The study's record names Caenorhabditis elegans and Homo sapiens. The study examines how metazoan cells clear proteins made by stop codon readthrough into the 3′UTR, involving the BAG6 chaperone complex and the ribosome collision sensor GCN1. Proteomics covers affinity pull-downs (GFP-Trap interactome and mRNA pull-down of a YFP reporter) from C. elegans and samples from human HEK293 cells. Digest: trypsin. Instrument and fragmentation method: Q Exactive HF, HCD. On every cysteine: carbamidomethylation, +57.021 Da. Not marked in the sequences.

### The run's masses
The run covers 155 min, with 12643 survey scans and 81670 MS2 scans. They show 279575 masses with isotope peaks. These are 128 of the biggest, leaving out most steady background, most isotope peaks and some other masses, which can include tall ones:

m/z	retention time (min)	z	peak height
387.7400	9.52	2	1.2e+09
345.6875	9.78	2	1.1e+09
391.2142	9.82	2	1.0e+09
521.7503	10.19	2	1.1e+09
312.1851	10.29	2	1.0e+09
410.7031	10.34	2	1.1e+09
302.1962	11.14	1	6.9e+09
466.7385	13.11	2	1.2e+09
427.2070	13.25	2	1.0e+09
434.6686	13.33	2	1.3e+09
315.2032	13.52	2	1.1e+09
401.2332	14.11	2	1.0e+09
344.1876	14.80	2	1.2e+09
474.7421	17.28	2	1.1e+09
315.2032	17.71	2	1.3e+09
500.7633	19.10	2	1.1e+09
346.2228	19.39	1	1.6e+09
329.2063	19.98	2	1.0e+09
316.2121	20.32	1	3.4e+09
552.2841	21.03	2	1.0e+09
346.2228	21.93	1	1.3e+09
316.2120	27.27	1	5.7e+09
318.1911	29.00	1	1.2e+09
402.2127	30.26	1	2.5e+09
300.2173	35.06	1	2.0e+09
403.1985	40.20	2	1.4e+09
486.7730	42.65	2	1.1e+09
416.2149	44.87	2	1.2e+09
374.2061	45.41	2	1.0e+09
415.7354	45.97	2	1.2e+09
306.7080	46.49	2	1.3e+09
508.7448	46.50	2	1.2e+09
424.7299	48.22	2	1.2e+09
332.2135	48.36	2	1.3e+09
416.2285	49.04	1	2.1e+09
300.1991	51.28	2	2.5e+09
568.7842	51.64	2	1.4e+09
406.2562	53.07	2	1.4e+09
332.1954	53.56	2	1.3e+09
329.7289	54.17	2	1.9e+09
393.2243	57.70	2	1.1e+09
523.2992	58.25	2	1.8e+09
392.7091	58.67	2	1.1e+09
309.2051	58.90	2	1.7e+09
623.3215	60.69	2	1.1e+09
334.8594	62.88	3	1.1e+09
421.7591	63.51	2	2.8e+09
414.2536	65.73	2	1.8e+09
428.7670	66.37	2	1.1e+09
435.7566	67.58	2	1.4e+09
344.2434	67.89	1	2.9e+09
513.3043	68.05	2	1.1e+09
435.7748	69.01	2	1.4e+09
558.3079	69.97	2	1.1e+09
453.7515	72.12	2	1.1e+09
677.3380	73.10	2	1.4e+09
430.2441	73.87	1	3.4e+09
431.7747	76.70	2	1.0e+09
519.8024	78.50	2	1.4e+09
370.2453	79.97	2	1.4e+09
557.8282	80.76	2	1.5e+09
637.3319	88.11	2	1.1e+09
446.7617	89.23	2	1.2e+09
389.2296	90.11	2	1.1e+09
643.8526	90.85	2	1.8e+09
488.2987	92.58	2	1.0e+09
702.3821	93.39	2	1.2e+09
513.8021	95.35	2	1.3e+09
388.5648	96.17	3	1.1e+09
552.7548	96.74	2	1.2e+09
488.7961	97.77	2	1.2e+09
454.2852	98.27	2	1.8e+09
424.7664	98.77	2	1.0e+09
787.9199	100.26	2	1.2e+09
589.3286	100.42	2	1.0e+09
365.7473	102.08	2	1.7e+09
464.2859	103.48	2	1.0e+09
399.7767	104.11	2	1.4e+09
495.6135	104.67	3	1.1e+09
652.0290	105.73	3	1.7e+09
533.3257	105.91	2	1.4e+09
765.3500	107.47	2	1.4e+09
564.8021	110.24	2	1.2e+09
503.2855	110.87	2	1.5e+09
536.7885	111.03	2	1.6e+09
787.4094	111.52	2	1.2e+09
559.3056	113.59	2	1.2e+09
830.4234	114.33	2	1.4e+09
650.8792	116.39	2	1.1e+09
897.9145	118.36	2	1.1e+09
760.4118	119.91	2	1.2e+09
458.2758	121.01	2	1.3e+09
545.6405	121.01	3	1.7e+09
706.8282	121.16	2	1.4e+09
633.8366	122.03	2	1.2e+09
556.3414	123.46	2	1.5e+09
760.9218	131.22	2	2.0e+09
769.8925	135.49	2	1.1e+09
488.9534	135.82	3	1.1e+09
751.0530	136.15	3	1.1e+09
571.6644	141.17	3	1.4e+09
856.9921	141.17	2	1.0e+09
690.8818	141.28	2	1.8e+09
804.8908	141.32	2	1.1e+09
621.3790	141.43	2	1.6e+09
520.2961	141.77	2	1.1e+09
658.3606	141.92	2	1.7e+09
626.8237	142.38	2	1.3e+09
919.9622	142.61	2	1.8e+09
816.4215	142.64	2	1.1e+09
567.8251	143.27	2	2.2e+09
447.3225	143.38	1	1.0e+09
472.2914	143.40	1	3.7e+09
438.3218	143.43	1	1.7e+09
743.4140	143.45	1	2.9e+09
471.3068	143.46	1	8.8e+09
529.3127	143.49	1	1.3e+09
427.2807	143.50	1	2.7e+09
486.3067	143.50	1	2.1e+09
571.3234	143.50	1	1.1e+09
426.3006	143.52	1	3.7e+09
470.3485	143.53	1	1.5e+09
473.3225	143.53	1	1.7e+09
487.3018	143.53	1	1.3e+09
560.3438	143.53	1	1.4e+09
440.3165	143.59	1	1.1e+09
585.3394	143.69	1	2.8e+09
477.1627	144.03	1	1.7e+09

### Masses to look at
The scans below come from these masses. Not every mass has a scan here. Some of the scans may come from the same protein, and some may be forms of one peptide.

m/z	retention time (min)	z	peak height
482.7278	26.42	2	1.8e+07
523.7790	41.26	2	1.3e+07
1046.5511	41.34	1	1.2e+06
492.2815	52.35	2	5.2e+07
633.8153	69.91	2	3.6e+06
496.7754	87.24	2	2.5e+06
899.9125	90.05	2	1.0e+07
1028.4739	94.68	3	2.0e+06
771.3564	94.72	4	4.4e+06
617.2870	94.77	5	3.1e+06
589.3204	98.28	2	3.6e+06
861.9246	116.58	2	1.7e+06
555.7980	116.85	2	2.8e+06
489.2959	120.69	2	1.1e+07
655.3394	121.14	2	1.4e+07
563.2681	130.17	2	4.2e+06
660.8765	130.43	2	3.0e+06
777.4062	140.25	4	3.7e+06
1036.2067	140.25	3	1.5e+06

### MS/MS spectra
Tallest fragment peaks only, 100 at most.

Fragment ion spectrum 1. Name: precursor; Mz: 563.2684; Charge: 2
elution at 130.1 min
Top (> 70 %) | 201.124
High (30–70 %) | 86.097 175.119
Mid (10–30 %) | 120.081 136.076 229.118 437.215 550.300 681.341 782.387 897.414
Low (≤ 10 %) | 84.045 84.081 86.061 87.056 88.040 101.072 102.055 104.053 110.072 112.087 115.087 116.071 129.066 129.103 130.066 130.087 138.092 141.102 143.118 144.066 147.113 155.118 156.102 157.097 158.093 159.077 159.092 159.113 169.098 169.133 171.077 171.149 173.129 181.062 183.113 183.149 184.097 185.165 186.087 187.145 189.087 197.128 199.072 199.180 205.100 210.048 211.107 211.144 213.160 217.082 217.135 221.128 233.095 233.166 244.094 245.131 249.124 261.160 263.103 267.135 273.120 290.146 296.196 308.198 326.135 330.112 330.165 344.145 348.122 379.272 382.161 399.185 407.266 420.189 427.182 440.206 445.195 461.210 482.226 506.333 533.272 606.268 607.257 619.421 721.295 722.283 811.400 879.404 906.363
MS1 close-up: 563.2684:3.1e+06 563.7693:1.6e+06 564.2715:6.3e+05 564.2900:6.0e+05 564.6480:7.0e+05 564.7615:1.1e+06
Match: DLDTMIFDR
Certainty: very high, 99%
Alternative assignments: n/a
Protein: HEAT repeat-containing protein 1 homolog (toe-1, Q23495)
Peak annotations: 86.097 L/I immonium, 88.040 a1+, 104.053 M immonium, 112.087 R-NH3 immonium, 120.081 F immonium, 158.093 y1-NH3+, 175.119 y1+, 189.087 internal-DT-CO, 199.072 internal-DT-H2O, 201.124 a2+, 205.100 internal-TM-CO, 211.107 b2-H2O+, 217.082 internal-DT, 217.135 internal-MI-CO, 229.118 b2+, 233.095 internal-TM, 233.166 internal-IF-CO, 245.131 internal-MI, 261.160 internal-IF, 263.103 internal-FD, 273.120 y2-NH3+, 290.146 y2+, 326.135 b3-H2O+, 330.112 internal-DTM-H2O, 330.165 internal-LDT, 344.145 b3+, 348.122 internal-DTM, 420.189 y3-NH3+, 427.182 b4-H2O+, 437.215 y3+, 440.206 y7-H2O++, 445.195 b4+, 461.210 internal-LDTM, 533.272 y4-NH3+, 550.300 y4+, 681.341 y5+, 782.387 y6+, 879.404 y7-H2O+, 897.414 y7+

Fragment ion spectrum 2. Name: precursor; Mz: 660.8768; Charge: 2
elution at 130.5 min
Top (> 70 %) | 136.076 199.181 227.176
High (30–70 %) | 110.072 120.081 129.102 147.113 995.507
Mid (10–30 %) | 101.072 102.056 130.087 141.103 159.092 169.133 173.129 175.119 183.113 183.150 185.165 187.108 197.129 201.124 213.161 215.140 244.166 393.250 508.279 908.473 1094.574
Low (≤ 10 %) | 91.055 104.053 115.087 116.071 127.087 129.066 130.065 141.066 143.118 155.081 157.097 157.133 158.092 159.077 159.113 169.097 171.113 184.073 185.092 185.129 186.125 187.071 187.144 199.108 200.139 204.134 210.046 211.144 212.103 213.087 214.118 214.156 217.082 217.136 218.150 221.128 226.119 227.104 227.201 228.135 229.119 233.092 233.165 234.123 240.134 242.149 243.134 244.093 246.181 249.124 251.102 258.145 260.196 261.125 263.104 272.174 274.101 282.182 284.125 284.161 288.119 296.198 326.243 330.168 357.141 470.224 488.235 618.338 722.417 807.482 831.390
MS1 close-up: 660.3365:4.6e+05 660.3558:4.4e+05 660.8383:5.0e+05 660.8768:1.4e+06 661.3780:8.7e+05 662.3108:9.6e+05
Match: LLVSGETIDFVK
Certainty: very high, 99%
Alternative assignments: n/a
Protein: AP-2 complex subunit alpha (apa-2, Q22601)
Peak annotations: 102.056 E immonium, 120.081 F immonium, 129.102 y1-H2O+, 130.087 y1-NH3+, 147.113 y1+, 199.181 a2+, 227.176 b2+, 246.181 y2+, 274.101 internal-SGE, 288.119 internal-GET, 326.243 b3+, 330.168 internal-TID, 393.250 y3+, 508.279 y4+, 908.473 y8+, 995.507 y9+, 1094.574 y10+

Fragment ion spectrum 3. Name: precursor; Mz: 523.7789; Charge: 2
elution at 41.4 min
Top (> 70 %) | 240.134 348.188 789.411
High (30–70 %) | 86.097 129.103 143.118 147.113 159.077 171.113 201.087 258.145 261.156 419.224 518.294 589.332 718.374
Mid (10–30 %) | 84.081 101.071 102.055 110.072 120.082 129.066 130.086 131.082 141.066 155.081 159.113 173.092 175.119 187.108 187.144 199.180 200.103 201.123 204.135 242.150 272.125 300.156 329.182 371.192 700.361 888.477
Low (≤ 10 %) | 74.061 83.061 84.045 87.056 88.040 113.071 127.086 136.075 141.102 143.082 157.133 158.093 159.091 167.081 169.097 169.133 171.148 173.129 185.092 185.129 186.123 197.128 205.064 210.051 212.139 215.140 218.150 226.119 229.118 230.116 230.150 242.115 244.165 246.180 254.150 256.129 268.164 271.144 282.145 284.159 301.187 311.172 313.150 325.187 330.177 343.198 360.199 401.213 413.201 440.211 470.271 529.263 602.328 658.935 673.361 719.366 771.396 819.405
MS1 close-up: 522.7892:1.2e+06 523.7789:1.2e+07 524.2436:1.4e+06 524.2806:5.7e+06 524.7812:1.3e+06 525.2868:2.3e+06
Match: ASVAEAVASGGK
Certainty: very high, 99%
Alternative assignments: n/a
Protein: Putative aldehyde dehydrogenase family 7 member A1 homolog (alh-9, P46562)
Peak annotations: 84.045 E-H2O immonium, 84.081 K-NH3 immonium, 102.055 E immonium, 129.103 y1-H2O+, 130.086 y1-NH3+, 131.082 a2+, 141.066 b2-H2O+, 143.118 internal-VA-CO, 147.113 y1+, 159.077 b2+, 171.113 internal-VA, 173.092 internal-AE-CO, 186.123 y2-H2O+, 187.108 y2-NH3+, 201.087 internal-AE, 204.135 y2+, 230.150 a3+, 240.134 b3-H2O+, 242.150 internal-AVA, 258.145 b3+, 261.156 y3+, 272.125 internal-AEA, 282.145 internal-VAE-H2O, 300.156 internal-VAE, 301.187 a4+, 311.172 b4-H2O+, 329.182 b4+, 330.177 y4-H2O+, 348.188 y4+, 371.192 internal-VAEA, 401.213 y5-H2O+, 419.224 y5+, 440.211 b5-H2O+, 518.294 y6+, 529.263 b6+, 589.332 y7+, 700.361 y8-H2O+, 718.374 y8+, 771.396 y9-H2O+, 789.411 y9+, 888.477 y10+

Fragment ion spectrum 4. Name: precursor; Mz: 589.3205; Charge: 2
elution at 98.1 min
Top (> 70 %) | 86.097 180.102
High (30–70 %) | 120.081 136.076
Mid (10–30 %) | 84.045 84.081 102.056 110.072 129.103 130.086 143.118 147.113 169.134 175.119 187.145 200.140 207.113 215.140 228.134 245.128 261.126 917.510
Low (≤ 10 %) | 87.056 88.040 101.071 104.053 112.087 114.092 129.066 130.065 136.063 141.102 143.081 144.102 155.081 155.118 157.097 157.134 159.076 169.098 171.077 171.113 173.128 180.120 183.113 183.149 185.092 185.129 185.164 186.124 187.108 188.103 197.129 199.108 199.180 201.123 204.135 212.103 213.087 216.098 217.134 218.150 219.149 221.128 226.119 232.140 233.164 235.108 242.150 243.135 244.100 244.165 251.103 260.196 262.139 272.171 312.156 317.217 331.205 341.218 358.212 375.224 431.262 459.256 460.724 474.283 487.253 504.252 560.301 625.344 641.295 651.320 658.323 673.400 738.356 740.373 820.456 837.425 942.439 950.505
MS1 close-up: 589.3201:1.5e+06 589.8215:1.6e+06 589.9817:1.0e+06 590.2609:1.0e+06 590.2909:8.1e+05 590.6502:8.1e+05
Match: LM[+15.9949]PFIENGIK
Certainty: very high, 99%
Alternative assignments: n/a
Protein: HEAT repeat-containing protein 1 homolog (toe-1, Q23495)
Peak annotations: 84.045 E-H2O immonium, 84.081 K-NH3 immonium, 86.097 L/I immonium, 87.056 N immonium, 102.056 E immonium, 104.053 M immonium, 120.081 F immonium, 129.103 y1-H2O+, 130.086 y1-NH3+, 147.113 y1+, 197.129 b2-CH4SO+, 260.196 y2+, 261.126 b2+, 317.217 y3+, 358.212 internal-PFI, 431.262 y4+, 459.256 y8++, 487.253 internal-PFIE, 560.301 y5+, 658.323 internal-PFIENG, 820.456 y7+, 917.510 y8+

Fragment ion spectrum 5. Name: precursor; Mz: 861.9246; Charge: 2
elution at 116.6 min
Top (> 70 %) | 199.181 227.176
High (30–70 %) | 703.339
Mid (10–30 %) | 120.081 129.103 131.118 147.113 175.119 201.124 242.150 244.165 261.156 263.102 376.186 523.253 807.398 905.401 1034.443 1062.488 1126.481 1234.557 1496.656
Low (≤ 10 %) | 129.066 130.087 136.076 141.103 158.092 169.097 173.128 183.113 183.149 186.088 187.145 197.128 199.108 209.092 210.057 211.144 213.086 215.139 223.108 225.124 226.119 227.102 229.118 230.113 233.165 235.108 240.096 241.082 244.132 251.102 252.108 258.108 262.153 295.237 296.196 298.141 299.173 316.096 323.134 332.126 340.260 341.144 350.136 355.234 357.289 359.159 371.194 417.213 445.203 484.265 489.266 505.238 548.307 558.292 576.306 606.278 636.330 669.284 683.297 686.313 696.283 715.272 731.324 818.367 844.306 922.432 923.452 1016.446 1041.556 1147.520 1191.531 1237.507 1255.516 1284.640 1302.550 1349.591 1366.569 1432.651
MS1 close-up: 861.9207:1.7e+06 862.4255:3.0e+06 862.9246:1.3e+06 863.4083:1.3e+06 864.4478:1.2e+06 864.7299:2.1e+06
Match: LILQEGM[+15.9949]DGNIFDNK
Certainty: very high, 99%
Alternative assignments: n/a
Protein: HEAT repeat-containing protein 1 homolog (toe-1, Q23495)
Peak annotations: 120.081 F immonium, 129.103 y1-H2O+, 130.087 y1-NH3+, 147.113 y1+, 199.181 a2+, 227.176 b2+, 230.113 internal-QE-CO, 235.108 internal-FD-CO, 240.096 internal-QE-H2O, 242.150 internal-LQ, 244.132 y2-NH3+, 258.108 internal-QE, 261.156 y2+, 263.102 internal-FD, 340.260 b3+, 355.234 internal-ILQ, 359.159 y3-NH3+, 371.194 internal-LQE, 376.186 y3+, 505.238 y4-H2O+, 523.253 y4+, 636.330 y5+, 683.297 y12-H2O++, 807.398 y7+, 905.401 y8-NH3+, 922.432 y8+, 1062.488 y10-CH4SO+, 1126.481 y10+, 1191.531 y11-CH4SO+, 1237.507 y11-H2O+, 1255.516 y11+, 1366.569 y12-NH3+, 1496.656 y13+

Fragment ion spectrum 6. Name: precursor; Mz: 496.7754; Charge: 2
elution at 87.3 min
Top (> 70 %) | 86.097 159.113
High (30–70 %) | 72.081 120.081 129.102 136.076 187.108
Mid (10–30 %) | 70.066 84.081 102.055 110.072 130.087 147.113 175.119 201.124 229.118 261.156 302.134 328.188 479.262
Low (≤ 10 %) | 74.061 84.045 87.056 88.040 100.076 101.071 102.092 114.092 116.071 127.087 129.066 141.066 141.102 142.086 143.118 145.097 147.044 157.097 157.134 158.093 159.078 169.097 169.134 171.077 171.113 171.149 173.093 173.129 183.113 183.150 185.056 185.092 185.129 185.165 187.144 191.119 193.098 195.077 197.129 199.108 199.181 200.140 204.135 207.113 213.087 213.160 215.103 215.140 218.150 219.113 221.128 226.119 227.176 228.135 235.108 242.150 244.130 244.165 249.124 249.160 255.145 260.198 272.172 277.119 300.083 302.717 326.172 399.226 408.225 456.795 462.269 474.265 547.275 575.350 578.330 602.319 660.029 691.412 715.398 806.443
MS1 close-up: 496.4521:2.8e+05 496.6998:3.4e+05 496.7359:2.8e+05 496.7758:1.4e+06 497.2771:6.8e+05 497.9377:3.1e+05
Match: SVDIVAFNK
Certainty: very high, 99%
Alternative assignments: n/a
Protein: Probable elongation factor 1-beta/1-delta 2 (eef-1B.2, Q9U2H9) (or a close relative)
Peak annotations: 72.081 V immonium, 84.081 K-NH3 immonium, 86.097 L/I immonium, 87.056 N immonium, 88.040 D immonium, 120.081 F immonium, 129.102 y1-H2O+, 130.087 y1-NH3+, 143.118 internal-VA-CO, 147.113 y1+, 159.113 a2+, 169.097 b2-H2O+, 171.113 internal-VA, 185.165 internal-IV-CO, 187.108 b2+, 191.119 internal-AF-CO, 201.124 internal-DI-CO, 213.160 internal-IV, 215.103 internal-VD, 219.113 internal-AF, 229.118 internal-DI, 244.130 y2-NH3+, 261.156 y2+, 302.134 b3+, 328.188 internal-VDI, 399.226 internal-DIVA, 408.225 y3+, 479.262 y4+, 578.330 y5+, 691.412 y6+, 806.443 y7+

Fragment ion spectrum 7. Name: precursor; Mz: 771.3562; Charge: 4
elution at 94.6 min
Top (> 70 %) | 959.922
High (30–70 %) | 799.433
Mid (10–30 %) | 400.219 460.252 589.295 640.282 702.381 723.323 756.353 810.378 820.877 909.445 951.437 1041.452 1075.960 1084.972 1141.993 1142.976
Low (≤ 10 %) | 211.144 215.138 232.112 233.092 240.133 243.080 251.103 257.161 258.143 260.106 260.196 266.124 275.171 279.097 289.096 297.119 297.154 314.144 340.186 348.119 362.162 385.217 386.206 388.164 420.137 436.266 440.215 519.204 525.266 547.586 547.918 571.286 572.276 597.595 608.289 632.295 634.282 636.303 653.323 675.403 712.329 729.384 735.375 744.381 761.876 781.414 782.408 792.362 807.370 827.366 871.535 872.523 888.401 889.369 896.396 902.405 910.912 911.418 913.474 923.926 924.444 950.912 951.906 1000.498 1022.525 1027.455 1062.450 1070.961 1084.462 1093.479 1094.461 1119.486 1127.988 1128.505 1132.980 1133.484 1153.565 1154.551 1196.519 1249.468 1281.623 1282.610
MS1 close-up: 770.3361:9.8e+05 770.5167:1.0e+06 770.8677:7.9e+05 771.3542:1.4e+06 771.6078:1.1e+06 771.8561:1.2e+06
Match: GAHARDDFQERIDEYDYSNPLEGQQK via the M+1 peak
Certainty: very high, 99%
Alternative assignments: n/a
Protein: Succinate dehydrogenase [ubiquinone] flavoprotein subunit, mitochondrial (sdha-2, O44954)
Peak annotations: 211.144 internal-PL, 233.092 internal-YS-H2O, 251.103 internal-YS, 257.161 y2-H2O+, 258.143 y2-NH3+, 266.124 b3+, 275.171 y2+, 279.097 internal-YD, 314.144 internal-GQQ, 340.186 internal-PLE, 362.162 b7++, 385.217 y3-H2O+, 386.206 y3-NH3+, 400.219 y7++, 460.252 y4+, 525.266 internal-PLEGQ, 547.586 b14+++, 547.918 b14+++ iso1, 571.286 y5-H2O+, 589.295 y5+, 608.289 b6+, 640.282 b16+++, 653.323 internal-PLEGQQ, 702.381 y6+, 712.329 y12-H2O++, 723.323 b7+, 756.353 b13++, 781.414 y7-H2O+, 782.408 y7-NH3+, 799.433 y7+, 820.877 b14++, 902.405 b15++, 913.474 y8+, 950.912 b16-H2O++, 959.922 b16++, 1000.498 y9+, 1041.452 b17++, 1075.960 b18-H2O++, 1084.972 b18++, 1132.980 b19-H2O++, 1133.484 b19-NH3++, 1141.993 b19++

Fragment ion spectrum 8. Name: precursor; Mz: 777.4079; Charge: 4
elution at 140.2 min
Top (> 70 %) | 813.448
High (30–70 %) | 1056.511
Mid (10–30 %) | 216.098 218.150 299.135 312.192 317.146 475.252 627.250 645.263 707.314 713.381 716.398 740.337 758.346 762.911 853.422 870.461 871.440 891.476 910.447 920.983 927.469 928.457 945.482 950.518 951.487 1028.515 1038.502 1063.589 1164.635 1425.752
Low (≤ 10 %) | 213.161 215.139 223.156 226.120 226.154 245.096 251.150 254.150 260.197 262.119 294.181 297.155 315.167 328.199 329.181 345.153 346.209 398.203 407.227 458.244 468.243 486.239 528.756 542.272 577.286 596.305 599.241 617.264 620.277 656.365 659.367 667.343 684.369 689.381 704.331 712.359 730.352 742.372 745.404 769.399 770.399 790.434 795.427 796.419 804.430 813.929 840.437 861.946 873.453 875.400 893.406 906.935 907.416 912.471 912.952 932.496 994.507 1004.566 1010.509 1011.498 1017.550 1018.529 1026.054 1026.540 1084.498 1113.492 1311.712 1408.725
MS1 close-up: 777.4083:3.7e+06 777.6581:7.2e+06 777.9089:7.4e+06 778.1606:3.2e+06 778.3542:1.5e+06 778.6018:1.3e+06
Match: ESAGYHILGQPITNTVNFTLHPGAIEQAK
Certainty: very high, 99%
Alternative assignments: n/a
Protein: tRNA (guanine(26)-N(2))-dimethyltransferase (trm-1, Q23270)
Peak annotations: 215.139 internal-IT, 216.098 internal-TN, 218.150 y2+, 223.156 internal-HI-CO, 226.120 internal-QP, 251.150 internal-HI, 262.119 internal-NF, 294.181 internal-PIT-H2O, 297.155 internal-NTV-H2O, 299.135 internal-TNT-H2O, 312.192 internal-PIT, 315.167 internal-NTV, 317.146 internal-TNT, 328.199 y3-H2O+, 329.181 y3-NH3+, 346.209 y3+, 407.227 y8++, 468.243 internal-PGAIE, 475.252 y4+, 528.756 b10++, 577.286 b11++, 596.305 internal-PGAIEQ, 617.264 a6+, 627.250 b6-H2O+, 645.263 b6+, 656.365 y12++, 659.367 y6+, 684.369 y19+++, 713.381 y13++, 716.398 y7+, 730.352 a7+, 740.337 b7-H2O+, 758.346 b7+, 762.911 y14++, 795.427 y8-H2O+, 796.419 y8-NH3+, 804.430 y15-H2O++, 813.448 y8+, 840.437 b24+++, 853.422 b8-H2O+, 861.946 y16-NH3++, 870.461 y16++, 871.440 b8+, 910.447 b9-H2O+, 912.471 y17-NH3++, 920.983 y17++, 928.457 b9+, 932.496 y9-H2O+, 950.518 y9+, 1017.550 y19-NH3++, 1026.054 y19++, 1028.515 a10+, 1038.502 b10-H2O+, 1056.511 b10+, 1063.589 y10+, 1164.635 y11+, 1311.712 y12+, 1408.725 y13-NH3+, 1425.752 y13+

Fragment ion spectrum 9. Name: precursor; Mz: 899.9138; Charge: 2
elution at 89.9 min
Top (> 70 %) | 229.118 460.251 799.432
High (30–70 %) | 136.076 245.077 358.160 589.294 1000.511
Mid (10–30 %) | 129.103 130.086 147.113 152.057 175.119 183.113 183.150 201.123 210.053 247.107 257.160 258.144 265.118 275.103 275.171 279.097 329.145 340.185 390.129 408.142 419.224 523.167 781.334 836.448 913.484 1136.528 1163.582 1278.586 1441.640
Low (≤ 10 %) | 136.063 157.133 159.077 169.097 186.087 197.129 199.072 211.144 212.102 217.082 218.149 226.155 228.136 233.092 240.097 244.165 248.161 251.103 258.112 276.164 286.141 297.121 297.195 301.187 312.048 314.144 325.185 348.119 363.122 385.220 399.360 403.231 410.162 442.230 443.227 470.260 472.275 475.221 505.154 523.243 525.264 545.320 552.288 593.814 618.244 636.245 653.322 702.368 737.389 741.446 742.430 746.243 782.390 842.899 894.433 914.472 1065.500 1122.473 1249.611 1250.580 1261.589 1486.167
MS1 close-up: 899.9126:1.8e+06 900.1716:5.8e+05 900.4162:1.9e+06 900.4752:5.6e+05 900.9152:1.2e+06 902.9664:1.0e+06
Match: IDEYDYSNPLEGQQK
Certainty: very high, 99%
Alternative assignments: n/a
Protein: Succinate dehydrogenase [ubiquinone] flavoprotein subunit, mitochondrial (sdha-2, O44954)
Peak annotations: 129.103 y1-H2O+, 130.086 y1-NH3+, 136.076 Y immonium, 147.113 y1+, 183.150 internal-PL-CO, 186.087 internal-GQ, 201.123 a2+, 211.144 internal-PL, 212.102 internal-NP, 217.082 internal-DE-CO, 229.118 b2+, 233.092 internal-YS-H2O, 245.077 internal-DE, 251.103 internal-YS, 257.160 y2-H2O+, 258.144 y2-NH3+, 275.171 y2+, 279.097 internal-YD, 314.144 internal-GQQ, 325.185 internal-NPL, 340.185 internal-PLE, 358.160 b3+, 385.220 y3-H2O+, 390.129 internal-DEY-H2O, 403.231 y3+, 408.142 internal-DEY, 443.227 y4-NH3+, 460.251 y4+, 523.167 internal-DEYD, 525.264 internal-PLEGQ, 589.294 y5+, 618.244 b5-H2O+, 636.245 b5+, 653.322 internal-PLEGQQ, 702.368 y6+, 782.390 y7-NH3+, 799.432 y7+, 913.484 y8+, 1000.511 y9+, 1163.582 y10+, 1261.589 y11-NH3+, 1278.586 y11+, 1441.640 y12+

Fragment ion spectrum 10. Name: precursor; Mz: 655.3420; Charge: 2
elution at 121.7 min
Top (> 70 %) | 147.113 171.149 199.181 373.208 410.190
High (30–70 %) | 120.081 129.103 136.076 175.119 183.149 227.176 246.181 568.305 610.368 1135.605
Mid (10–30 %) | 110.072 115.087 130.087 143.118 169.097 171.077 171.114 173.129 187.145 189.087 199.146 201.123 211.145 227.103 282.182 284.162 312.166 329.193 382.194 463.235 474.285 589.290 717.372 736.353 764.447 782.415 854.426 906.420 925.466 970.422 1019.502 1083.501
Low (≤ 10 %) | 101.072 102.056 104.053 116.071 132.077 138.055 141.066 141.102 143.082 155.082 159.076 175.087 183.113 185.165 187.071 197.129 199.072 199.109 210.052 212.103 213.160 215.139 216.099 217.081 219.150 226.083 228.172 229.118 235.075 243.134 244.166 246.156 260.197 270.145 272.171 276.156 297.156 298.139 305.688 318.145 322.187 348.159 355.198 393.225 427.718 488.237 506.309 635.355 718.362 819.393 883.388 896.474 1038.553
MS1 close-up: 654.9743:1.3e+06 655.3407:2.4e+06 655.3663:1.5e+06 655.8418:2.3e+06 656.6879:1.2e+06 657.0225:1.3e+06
Match: LLLSM[+15.9949]FTDPEK
Certainty: very high, 99%
Alternative assignments: n/a
Protein: HEAT repeat-containing protein 1 homolog (toe-1, Q23495)
Peak annotations: 102.056 E immonium, 104.053 M immonium, 120.081 F immonium, 129.103 y1-H2O+, 130.087 y1-NH3+, 147.113 y1+, 199.181 a2+, 227.176 b2+, 276.156 y2+, 348.159 internal-LSM[+15.9949], 355.198 y3-H2O+, 373.208 y3+, 488.237 y4+, 736.353 y6+, 819.393 y7-CH4SO+, 883.388 y7+, 906.420 y8-CH4SO+, 970.422 y8+, 1019.502 y9-CH4SO+, 1083.501 y9+

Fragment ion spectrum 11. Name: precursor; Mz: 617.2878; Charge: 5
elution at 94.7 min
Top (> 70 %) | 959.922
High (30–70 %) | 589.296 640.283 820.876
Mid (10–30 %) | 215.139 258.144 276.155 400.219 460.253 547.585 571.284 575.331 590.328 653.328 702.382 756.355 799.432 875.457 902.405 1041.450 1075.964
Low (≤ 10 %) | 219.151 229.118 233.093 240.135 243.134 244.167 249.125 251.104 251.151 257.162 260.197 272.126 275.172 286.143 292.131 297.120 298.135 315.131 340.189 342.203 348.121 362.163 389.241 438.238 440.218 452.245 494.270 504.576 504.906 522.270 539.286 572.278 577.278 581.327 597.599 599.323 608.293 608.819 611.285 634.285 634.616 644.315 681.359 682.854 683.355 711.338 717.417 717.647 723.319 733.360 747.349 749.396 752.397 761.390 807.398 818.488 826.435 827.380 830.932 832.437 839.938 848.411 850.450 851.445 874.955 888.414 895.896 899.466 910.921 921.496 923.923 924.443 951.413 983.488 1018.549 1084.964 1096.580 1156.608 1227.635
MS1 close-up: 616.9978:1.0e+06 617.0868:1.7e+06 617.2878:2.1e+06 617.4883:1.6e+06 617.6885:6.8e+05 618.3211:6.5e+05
Match: GAHARDDFQERIDEYDYSNPLEGQQK via the M+1 peak
Certainty: very high, 98%
Alternative assignments: n/a
Protein: Succinate dehydrogenase [ubiquinone] flavoprotein subunit, mitochondrial (sdha-2, O44954)
Peak annotations: 215.139 internal-LE-CO, 229.118 internal-ID, 233.093 internal-YS-H2O, 243.134 internal-LE, 251.104 internal-YS, 257.162 y2-H2O+, 258.144 y2-NH3+, 275.172 y2+, 286.143 y5-H2O++, 297.120 internal-EGQ-H2O, 315.131 internal-EGQ, 340.189 internal-PLE, 362.163 b7++, 400.219 y7++, 460.253 y4+, 504.576 b13+++, 547.585 b14+++, 571.284 y5-H2O+, 589.296 y5+, 608.293 b6+, 640.283 b16+++, 653.328 internal-PLEGQQ, 702.382 y6+, 723.319 b7+, 747.349 b13-H2O++, 756.355 b13++, 799.432 y7+, 820.876 b14++, 902.405 b15++, 951.413 b16-NH3++, 959.922 b16++, 983.488 y9-NH3+, 1041.450 b17++, 1075.964 b18-H2O++, 1084.964 b18++

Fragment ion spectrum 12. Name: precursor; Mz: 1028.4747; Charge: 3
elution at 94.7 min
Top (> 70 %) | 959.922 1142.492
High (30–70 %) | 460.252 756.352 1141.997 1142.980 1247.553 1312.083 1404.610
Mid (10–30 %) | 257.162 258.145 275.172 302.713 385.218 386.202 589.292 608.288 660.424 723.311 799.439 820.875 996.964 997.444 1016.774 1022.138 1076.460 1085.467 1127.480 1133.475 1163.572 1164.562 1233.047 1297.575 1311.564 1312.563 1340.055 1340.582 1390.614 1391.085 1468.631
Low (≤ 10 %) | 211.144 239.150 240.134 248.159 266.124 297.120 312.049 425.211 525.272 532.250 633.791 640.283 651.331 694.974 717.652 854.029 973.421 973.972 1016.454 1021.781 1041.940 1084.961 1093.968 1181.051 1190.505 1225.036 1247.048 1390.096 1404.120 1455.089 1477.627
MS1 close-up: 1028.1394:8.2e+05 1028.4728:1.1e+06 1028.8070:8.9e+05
Match: GAHARDDFQERIDEYDYSNPLEGQQK via the M+2 peak
Certainty: very high, 98%
Alternative assignments: n/a
Protein: Succinate dehydrogenase [ubiquinone] flavoprotein subunit, mitochondrial (sdha-2, O44954)
Peak annotations: 211.144 internal-PL, 257.162 y2-H2O+, 258.145 y2-NH3+, 266.124 b3+, 275.172 y2+, 385.218 y3-H2O+, 386.202 y3-NH3+, 460.252 y4+, 589.292 y5+, 608.288 b6+, 633.791 b11-NH3++, 723.311 b7+, 756.352 b13++, 799.439 y7+, 820.875 b14++, 959.922 b16++, 1021.781 precursor-H2O+++, 1022.138 precursor-NH3+++, 1076.460 b18-NH3++, 1084.961 b18++, 1085.467 b18++ iso1, 1127.480 b10+, 1133.475 b19-NH3++, 1141.997 b19++, 1142.492 b19++ iso1, 1163.572 y10+, 1190.505 b20++, 1247.048 b21++, 1247.553 b21++ iso1, 1311.564 b22++, 1404.120 b24++, 1404.610 b24++ iso1, 1468.631 y24-NH3++

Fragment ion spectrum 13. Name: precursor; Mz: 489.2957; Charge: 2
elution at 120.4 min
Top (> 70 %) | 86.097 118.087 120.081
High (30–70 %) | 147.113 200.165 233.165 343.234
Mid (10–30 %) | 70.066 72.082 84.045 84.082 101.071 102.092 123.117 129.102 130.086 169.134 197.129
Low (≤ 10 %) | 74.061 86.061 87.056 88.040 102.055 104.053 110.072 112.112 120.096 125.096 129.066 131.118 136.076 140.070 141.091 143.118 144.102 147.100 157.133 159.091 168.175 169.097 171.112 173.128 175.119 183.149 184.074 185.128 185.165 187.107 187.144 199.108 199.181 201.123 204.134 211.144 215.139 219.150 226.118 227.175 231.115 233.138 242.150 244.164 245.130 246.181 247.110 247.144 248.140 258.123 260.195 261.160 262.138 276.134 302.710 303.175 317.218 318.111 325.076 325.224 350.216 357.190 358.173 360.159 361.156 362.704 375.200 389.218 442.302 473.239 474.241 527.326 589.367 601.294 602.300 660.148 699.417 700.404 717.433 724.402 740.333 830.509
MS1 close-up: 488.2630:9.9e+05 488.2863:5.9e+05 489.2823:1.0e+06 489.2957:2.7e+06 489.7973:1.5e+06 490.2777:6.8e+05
Match: FLQFVPVK
Certainty: very high, 99%
Alternative assignments: n/a
Protein: Mitochondrial Ribosomal Protein, Small (mrps-22, Q9U3Q0)
Peak annotations: 70.066 P immonium, 72.082 V immonium, 84.045 Q-NH3 immonium, 84.082 K-NH3 immonium, 86.097 L/I immonium, 101.071 Q immonium, 120.081 F immonium, 129.102 y1-H2O+, 130.086 y1-NH3+, 147.113 y1+, 169.134 internal-VP-CO, 197.129 internal-VP, 219.150 internal-FV-CO, 233.165 a2+, 242.150 internal-LQ, 246.181 y2+, 247.144 internal-FV, 248.140 internal-QF-CO, 261.160 b2+, 276.134 internal-QF, 325.224 y3-H2O+, 343.234 y3+, 375.200 internal-QFV, 389.218 b3+, 442.302 y4+, 589.367 y5+, 700.404 y6-NH3+, 717.433 y6+, 830.509 y7+

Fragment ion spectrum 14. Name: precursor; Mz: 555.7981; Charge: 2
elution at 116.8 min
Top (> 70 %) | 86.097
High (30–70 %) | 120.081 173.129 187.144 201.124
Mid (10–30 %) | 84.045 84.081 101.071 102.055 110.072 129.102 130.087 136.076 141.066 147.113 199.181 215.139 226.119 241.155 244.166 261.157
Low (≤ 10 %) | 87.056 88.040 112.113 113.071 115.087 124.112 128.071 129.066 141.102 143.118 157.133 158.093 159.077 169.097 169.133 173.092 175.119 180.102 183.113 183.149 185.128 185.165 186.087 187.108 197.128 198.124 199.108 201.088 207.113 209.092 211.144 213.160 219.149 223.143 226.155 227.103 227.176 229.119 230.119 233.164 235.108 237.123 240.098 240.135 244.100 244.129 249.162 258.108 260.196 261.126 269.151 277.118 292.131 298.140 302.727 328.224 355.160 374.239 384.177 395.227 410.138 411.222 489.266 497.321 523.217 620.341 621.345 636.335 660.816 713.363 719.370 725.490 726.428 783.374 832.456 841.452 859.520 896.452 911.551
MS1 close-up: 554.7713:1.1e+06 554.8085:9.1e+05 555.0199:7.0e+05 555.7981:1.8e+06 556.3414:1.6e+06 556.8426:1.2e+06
Match: TLLM[+15.9949]FDINK
Certainty: very high, 99%
Alternative assignments: n/a
Protein: Arylesterase (poml-4, Q2V071)
Peak annotations: 84.081 K-NH3 immonium, 86.097 L/I immonium, 87.056 N immonium, 88.040 D immonium, 120.081 F immonium, 129.102 y1-H2O+, 130.087 y1-NH3+, 147.113 y1+, 187.144 a2+, 197.128 b2-H2O+, 215.139 b2+, 244.129 y2-NH3+, 261.157 y2+, 328.224 b3+, 374.239 y3+, 410.138 internal-M[+15.9949]FD, 489.266 y4+, 636.335 y5+, 719.370 y6-CH4SO+, 783.374 y6+, 832.456 y7-CH4SO+, 896.452 y7+

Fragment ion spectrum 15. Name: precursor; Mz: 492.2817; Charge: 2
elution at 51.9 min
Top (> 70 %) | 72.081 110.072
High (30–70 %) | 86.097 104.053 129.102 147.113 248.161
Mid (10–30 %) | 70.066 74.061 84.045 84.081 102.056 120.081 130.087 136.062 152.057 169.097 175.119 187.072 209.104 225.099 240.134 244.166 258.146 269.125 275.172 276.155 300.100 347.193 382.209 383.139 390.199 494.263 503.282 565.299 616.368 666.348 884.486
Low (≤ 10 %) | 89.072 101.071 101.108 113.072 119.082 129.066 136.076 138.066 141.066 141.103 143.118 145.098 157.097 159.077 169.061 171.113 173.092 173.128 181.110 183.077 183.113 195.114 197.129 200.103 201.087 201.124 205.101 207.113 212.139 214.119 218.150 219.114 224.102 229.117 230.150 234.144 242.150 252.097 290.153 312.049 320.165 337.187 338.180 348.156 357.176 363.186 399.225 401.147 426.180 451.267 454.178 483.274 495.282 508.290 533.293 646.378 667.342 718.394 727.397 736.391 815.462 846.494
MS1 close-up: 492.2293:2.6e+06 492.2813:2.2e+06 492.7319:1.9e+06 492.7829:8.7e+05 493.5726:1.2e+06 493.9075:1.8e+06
Match: HSIIGIDTK
Certainty: very high, 99%
Alternative assignments: n/a
Protein: Succinate dehydrogenase [ubiquinone] flavoprotein subunit, mitochondrial (sdha-2, O44954)
Peak annotations: 74.061 T immonium, 84.081 K-NH3 immonium, 86.097 L/I immonium, 101.108 K immonium, 110.072 H immonium, 129.102 y1-H2O+, 130.087 y1-NH3+, 147.113 y1+, 225.099 b2+, 230.150 y2-H2O+, 248.161 y2+, 258.146 y5-H2O++, 338.180 b3+, 363.186 y3+, 399.225 internal-IGID, 451.267 b4+, 483.274 precursor-H2O++, 508.290 b5+, 533.293 y5+, 646.378 y6+, 718.394 b7-H2O+, 846.494 y8+

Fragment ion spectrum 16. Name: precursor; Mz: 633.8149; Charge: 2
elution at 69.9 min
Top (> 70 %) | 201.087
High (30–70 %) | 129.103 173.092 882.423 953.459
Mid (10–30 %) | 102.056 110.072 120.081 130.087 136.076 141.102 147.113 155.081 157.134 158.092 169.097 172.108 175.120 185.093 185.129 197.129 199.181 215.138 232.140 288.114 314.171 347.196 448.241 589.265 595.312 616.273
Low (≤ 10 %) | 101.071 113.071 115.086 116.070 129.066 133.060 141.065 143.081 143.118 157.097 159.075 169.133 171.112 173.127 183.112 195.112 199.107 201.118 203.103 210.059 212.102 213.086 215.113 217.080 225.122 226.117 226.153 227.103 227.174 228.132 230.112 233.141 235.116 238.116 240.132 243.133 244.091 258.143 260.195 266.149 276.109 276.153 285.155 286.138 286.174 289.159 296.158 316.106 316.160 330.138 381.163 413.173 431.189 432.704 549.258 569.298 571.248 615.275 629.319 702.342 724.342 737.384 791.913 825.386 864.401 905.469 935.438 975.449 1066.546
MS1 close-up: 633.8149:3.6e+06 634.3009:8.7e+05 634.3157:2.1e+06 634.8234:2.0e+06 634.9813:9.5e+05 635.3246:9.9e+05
Match: AELAGTEFTAEK
Certainty: very high, 99%
Alternative assignments: n/a
Protein: Large subunit GTPase 1 homolog (C53H9.2, O01826)
Peak annotations: 102.056 E immonium, 120.081 F immonium, 129.103 y1-H2O+, 130.087 y1-NH3+, 147.113 y1+, 173.092 a2+, 201.087 b2+, 212.102 internal-AGT-H2O, 230.112 internal-AGT, 258.143 y2-H2O+, 276.153 y2+, 286.174 a3+, 296.158 b3-H2O+, 314.171 b3+, 347.196 y3+, 432.704 y8-H2O++, 448.241 y4+, 595.312 y5+, 864.401 y8-H2O+, 882.423 y8+, 935.438 y9-H2O+, 953.459 y9+, 1066.546 y10+

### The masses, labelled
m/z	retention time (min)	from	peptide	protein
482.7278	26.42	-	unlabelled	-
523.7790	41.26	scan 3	ASVAEAVASGGK	alh-9
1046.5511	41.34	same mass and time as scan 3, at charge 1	ASVAEAVASGGK	alh-9
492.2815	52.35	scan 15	HSIIGIDTK	sdha-2
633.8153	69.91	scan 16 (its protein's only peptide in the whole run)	AELAGTEFTAEK	C53H9.2 (rests on one peptide)
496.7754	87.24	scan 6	SVDIVAFNK	eef-1B.2 (or a close relative)
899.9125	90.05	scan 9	IDEYDYSNPLEGQQK	sdha-2
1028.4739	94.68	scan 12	GAHARDDFQERIDEYDYSNPLEGQQK via the M+2 peak	sdha-2
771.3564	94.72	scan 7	GAHARDDFQERIDEYDYSNPLEGQQK via the M+1 peak	sdha-2
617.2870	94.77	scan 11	GAHARDDFQERIDEYDYSNPLEGQQK via the M+1 peak	sdha-2
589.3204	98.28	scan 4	LM[+15.9949]PFIENGIK	toe-1
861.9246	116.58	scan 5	LILQEGM[+15.9949]DGNIFDNK	toe-1
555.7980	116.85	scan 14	TLLM[+15.9949]FDINK	poml-4
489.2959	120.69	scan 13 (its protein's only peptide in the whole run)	FLQFVPVK	mrps-22 (rests on one peptide)
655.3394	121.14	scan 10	LLLSM[+15.9949]FTDPEK	toe-1
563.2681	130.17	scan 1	DLDTMIFDR	toe-1
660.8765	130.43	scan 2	LLVSGETIDFVK	apa-2
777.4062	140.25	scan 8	ESAGYHILGQPITNTVNFTLHPGAIEQAK	trm-1
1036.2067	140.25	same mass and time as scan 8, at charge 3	ESAGYHILGQPITNTVNFTLHPGAIEQAK	trm-1

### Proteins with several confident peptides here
- Scans 1, 4, 5 and 10: 4 peptides of HEAT repeat-containing protein 1 homolog (toe-1, Q23495). These scans cover residues 225-235, 244-253, 397-411 and 908-916 of its 1650 residues.
- Scans 7, 9, 11, 12 and 15: 3 peptides of Succinate dehydrogenase [ubiquinone] flavoprotein subunit, mitochondrial (sdha-2, O44954). These scans cover residues 566-591 and 601-609 of its 640 residues.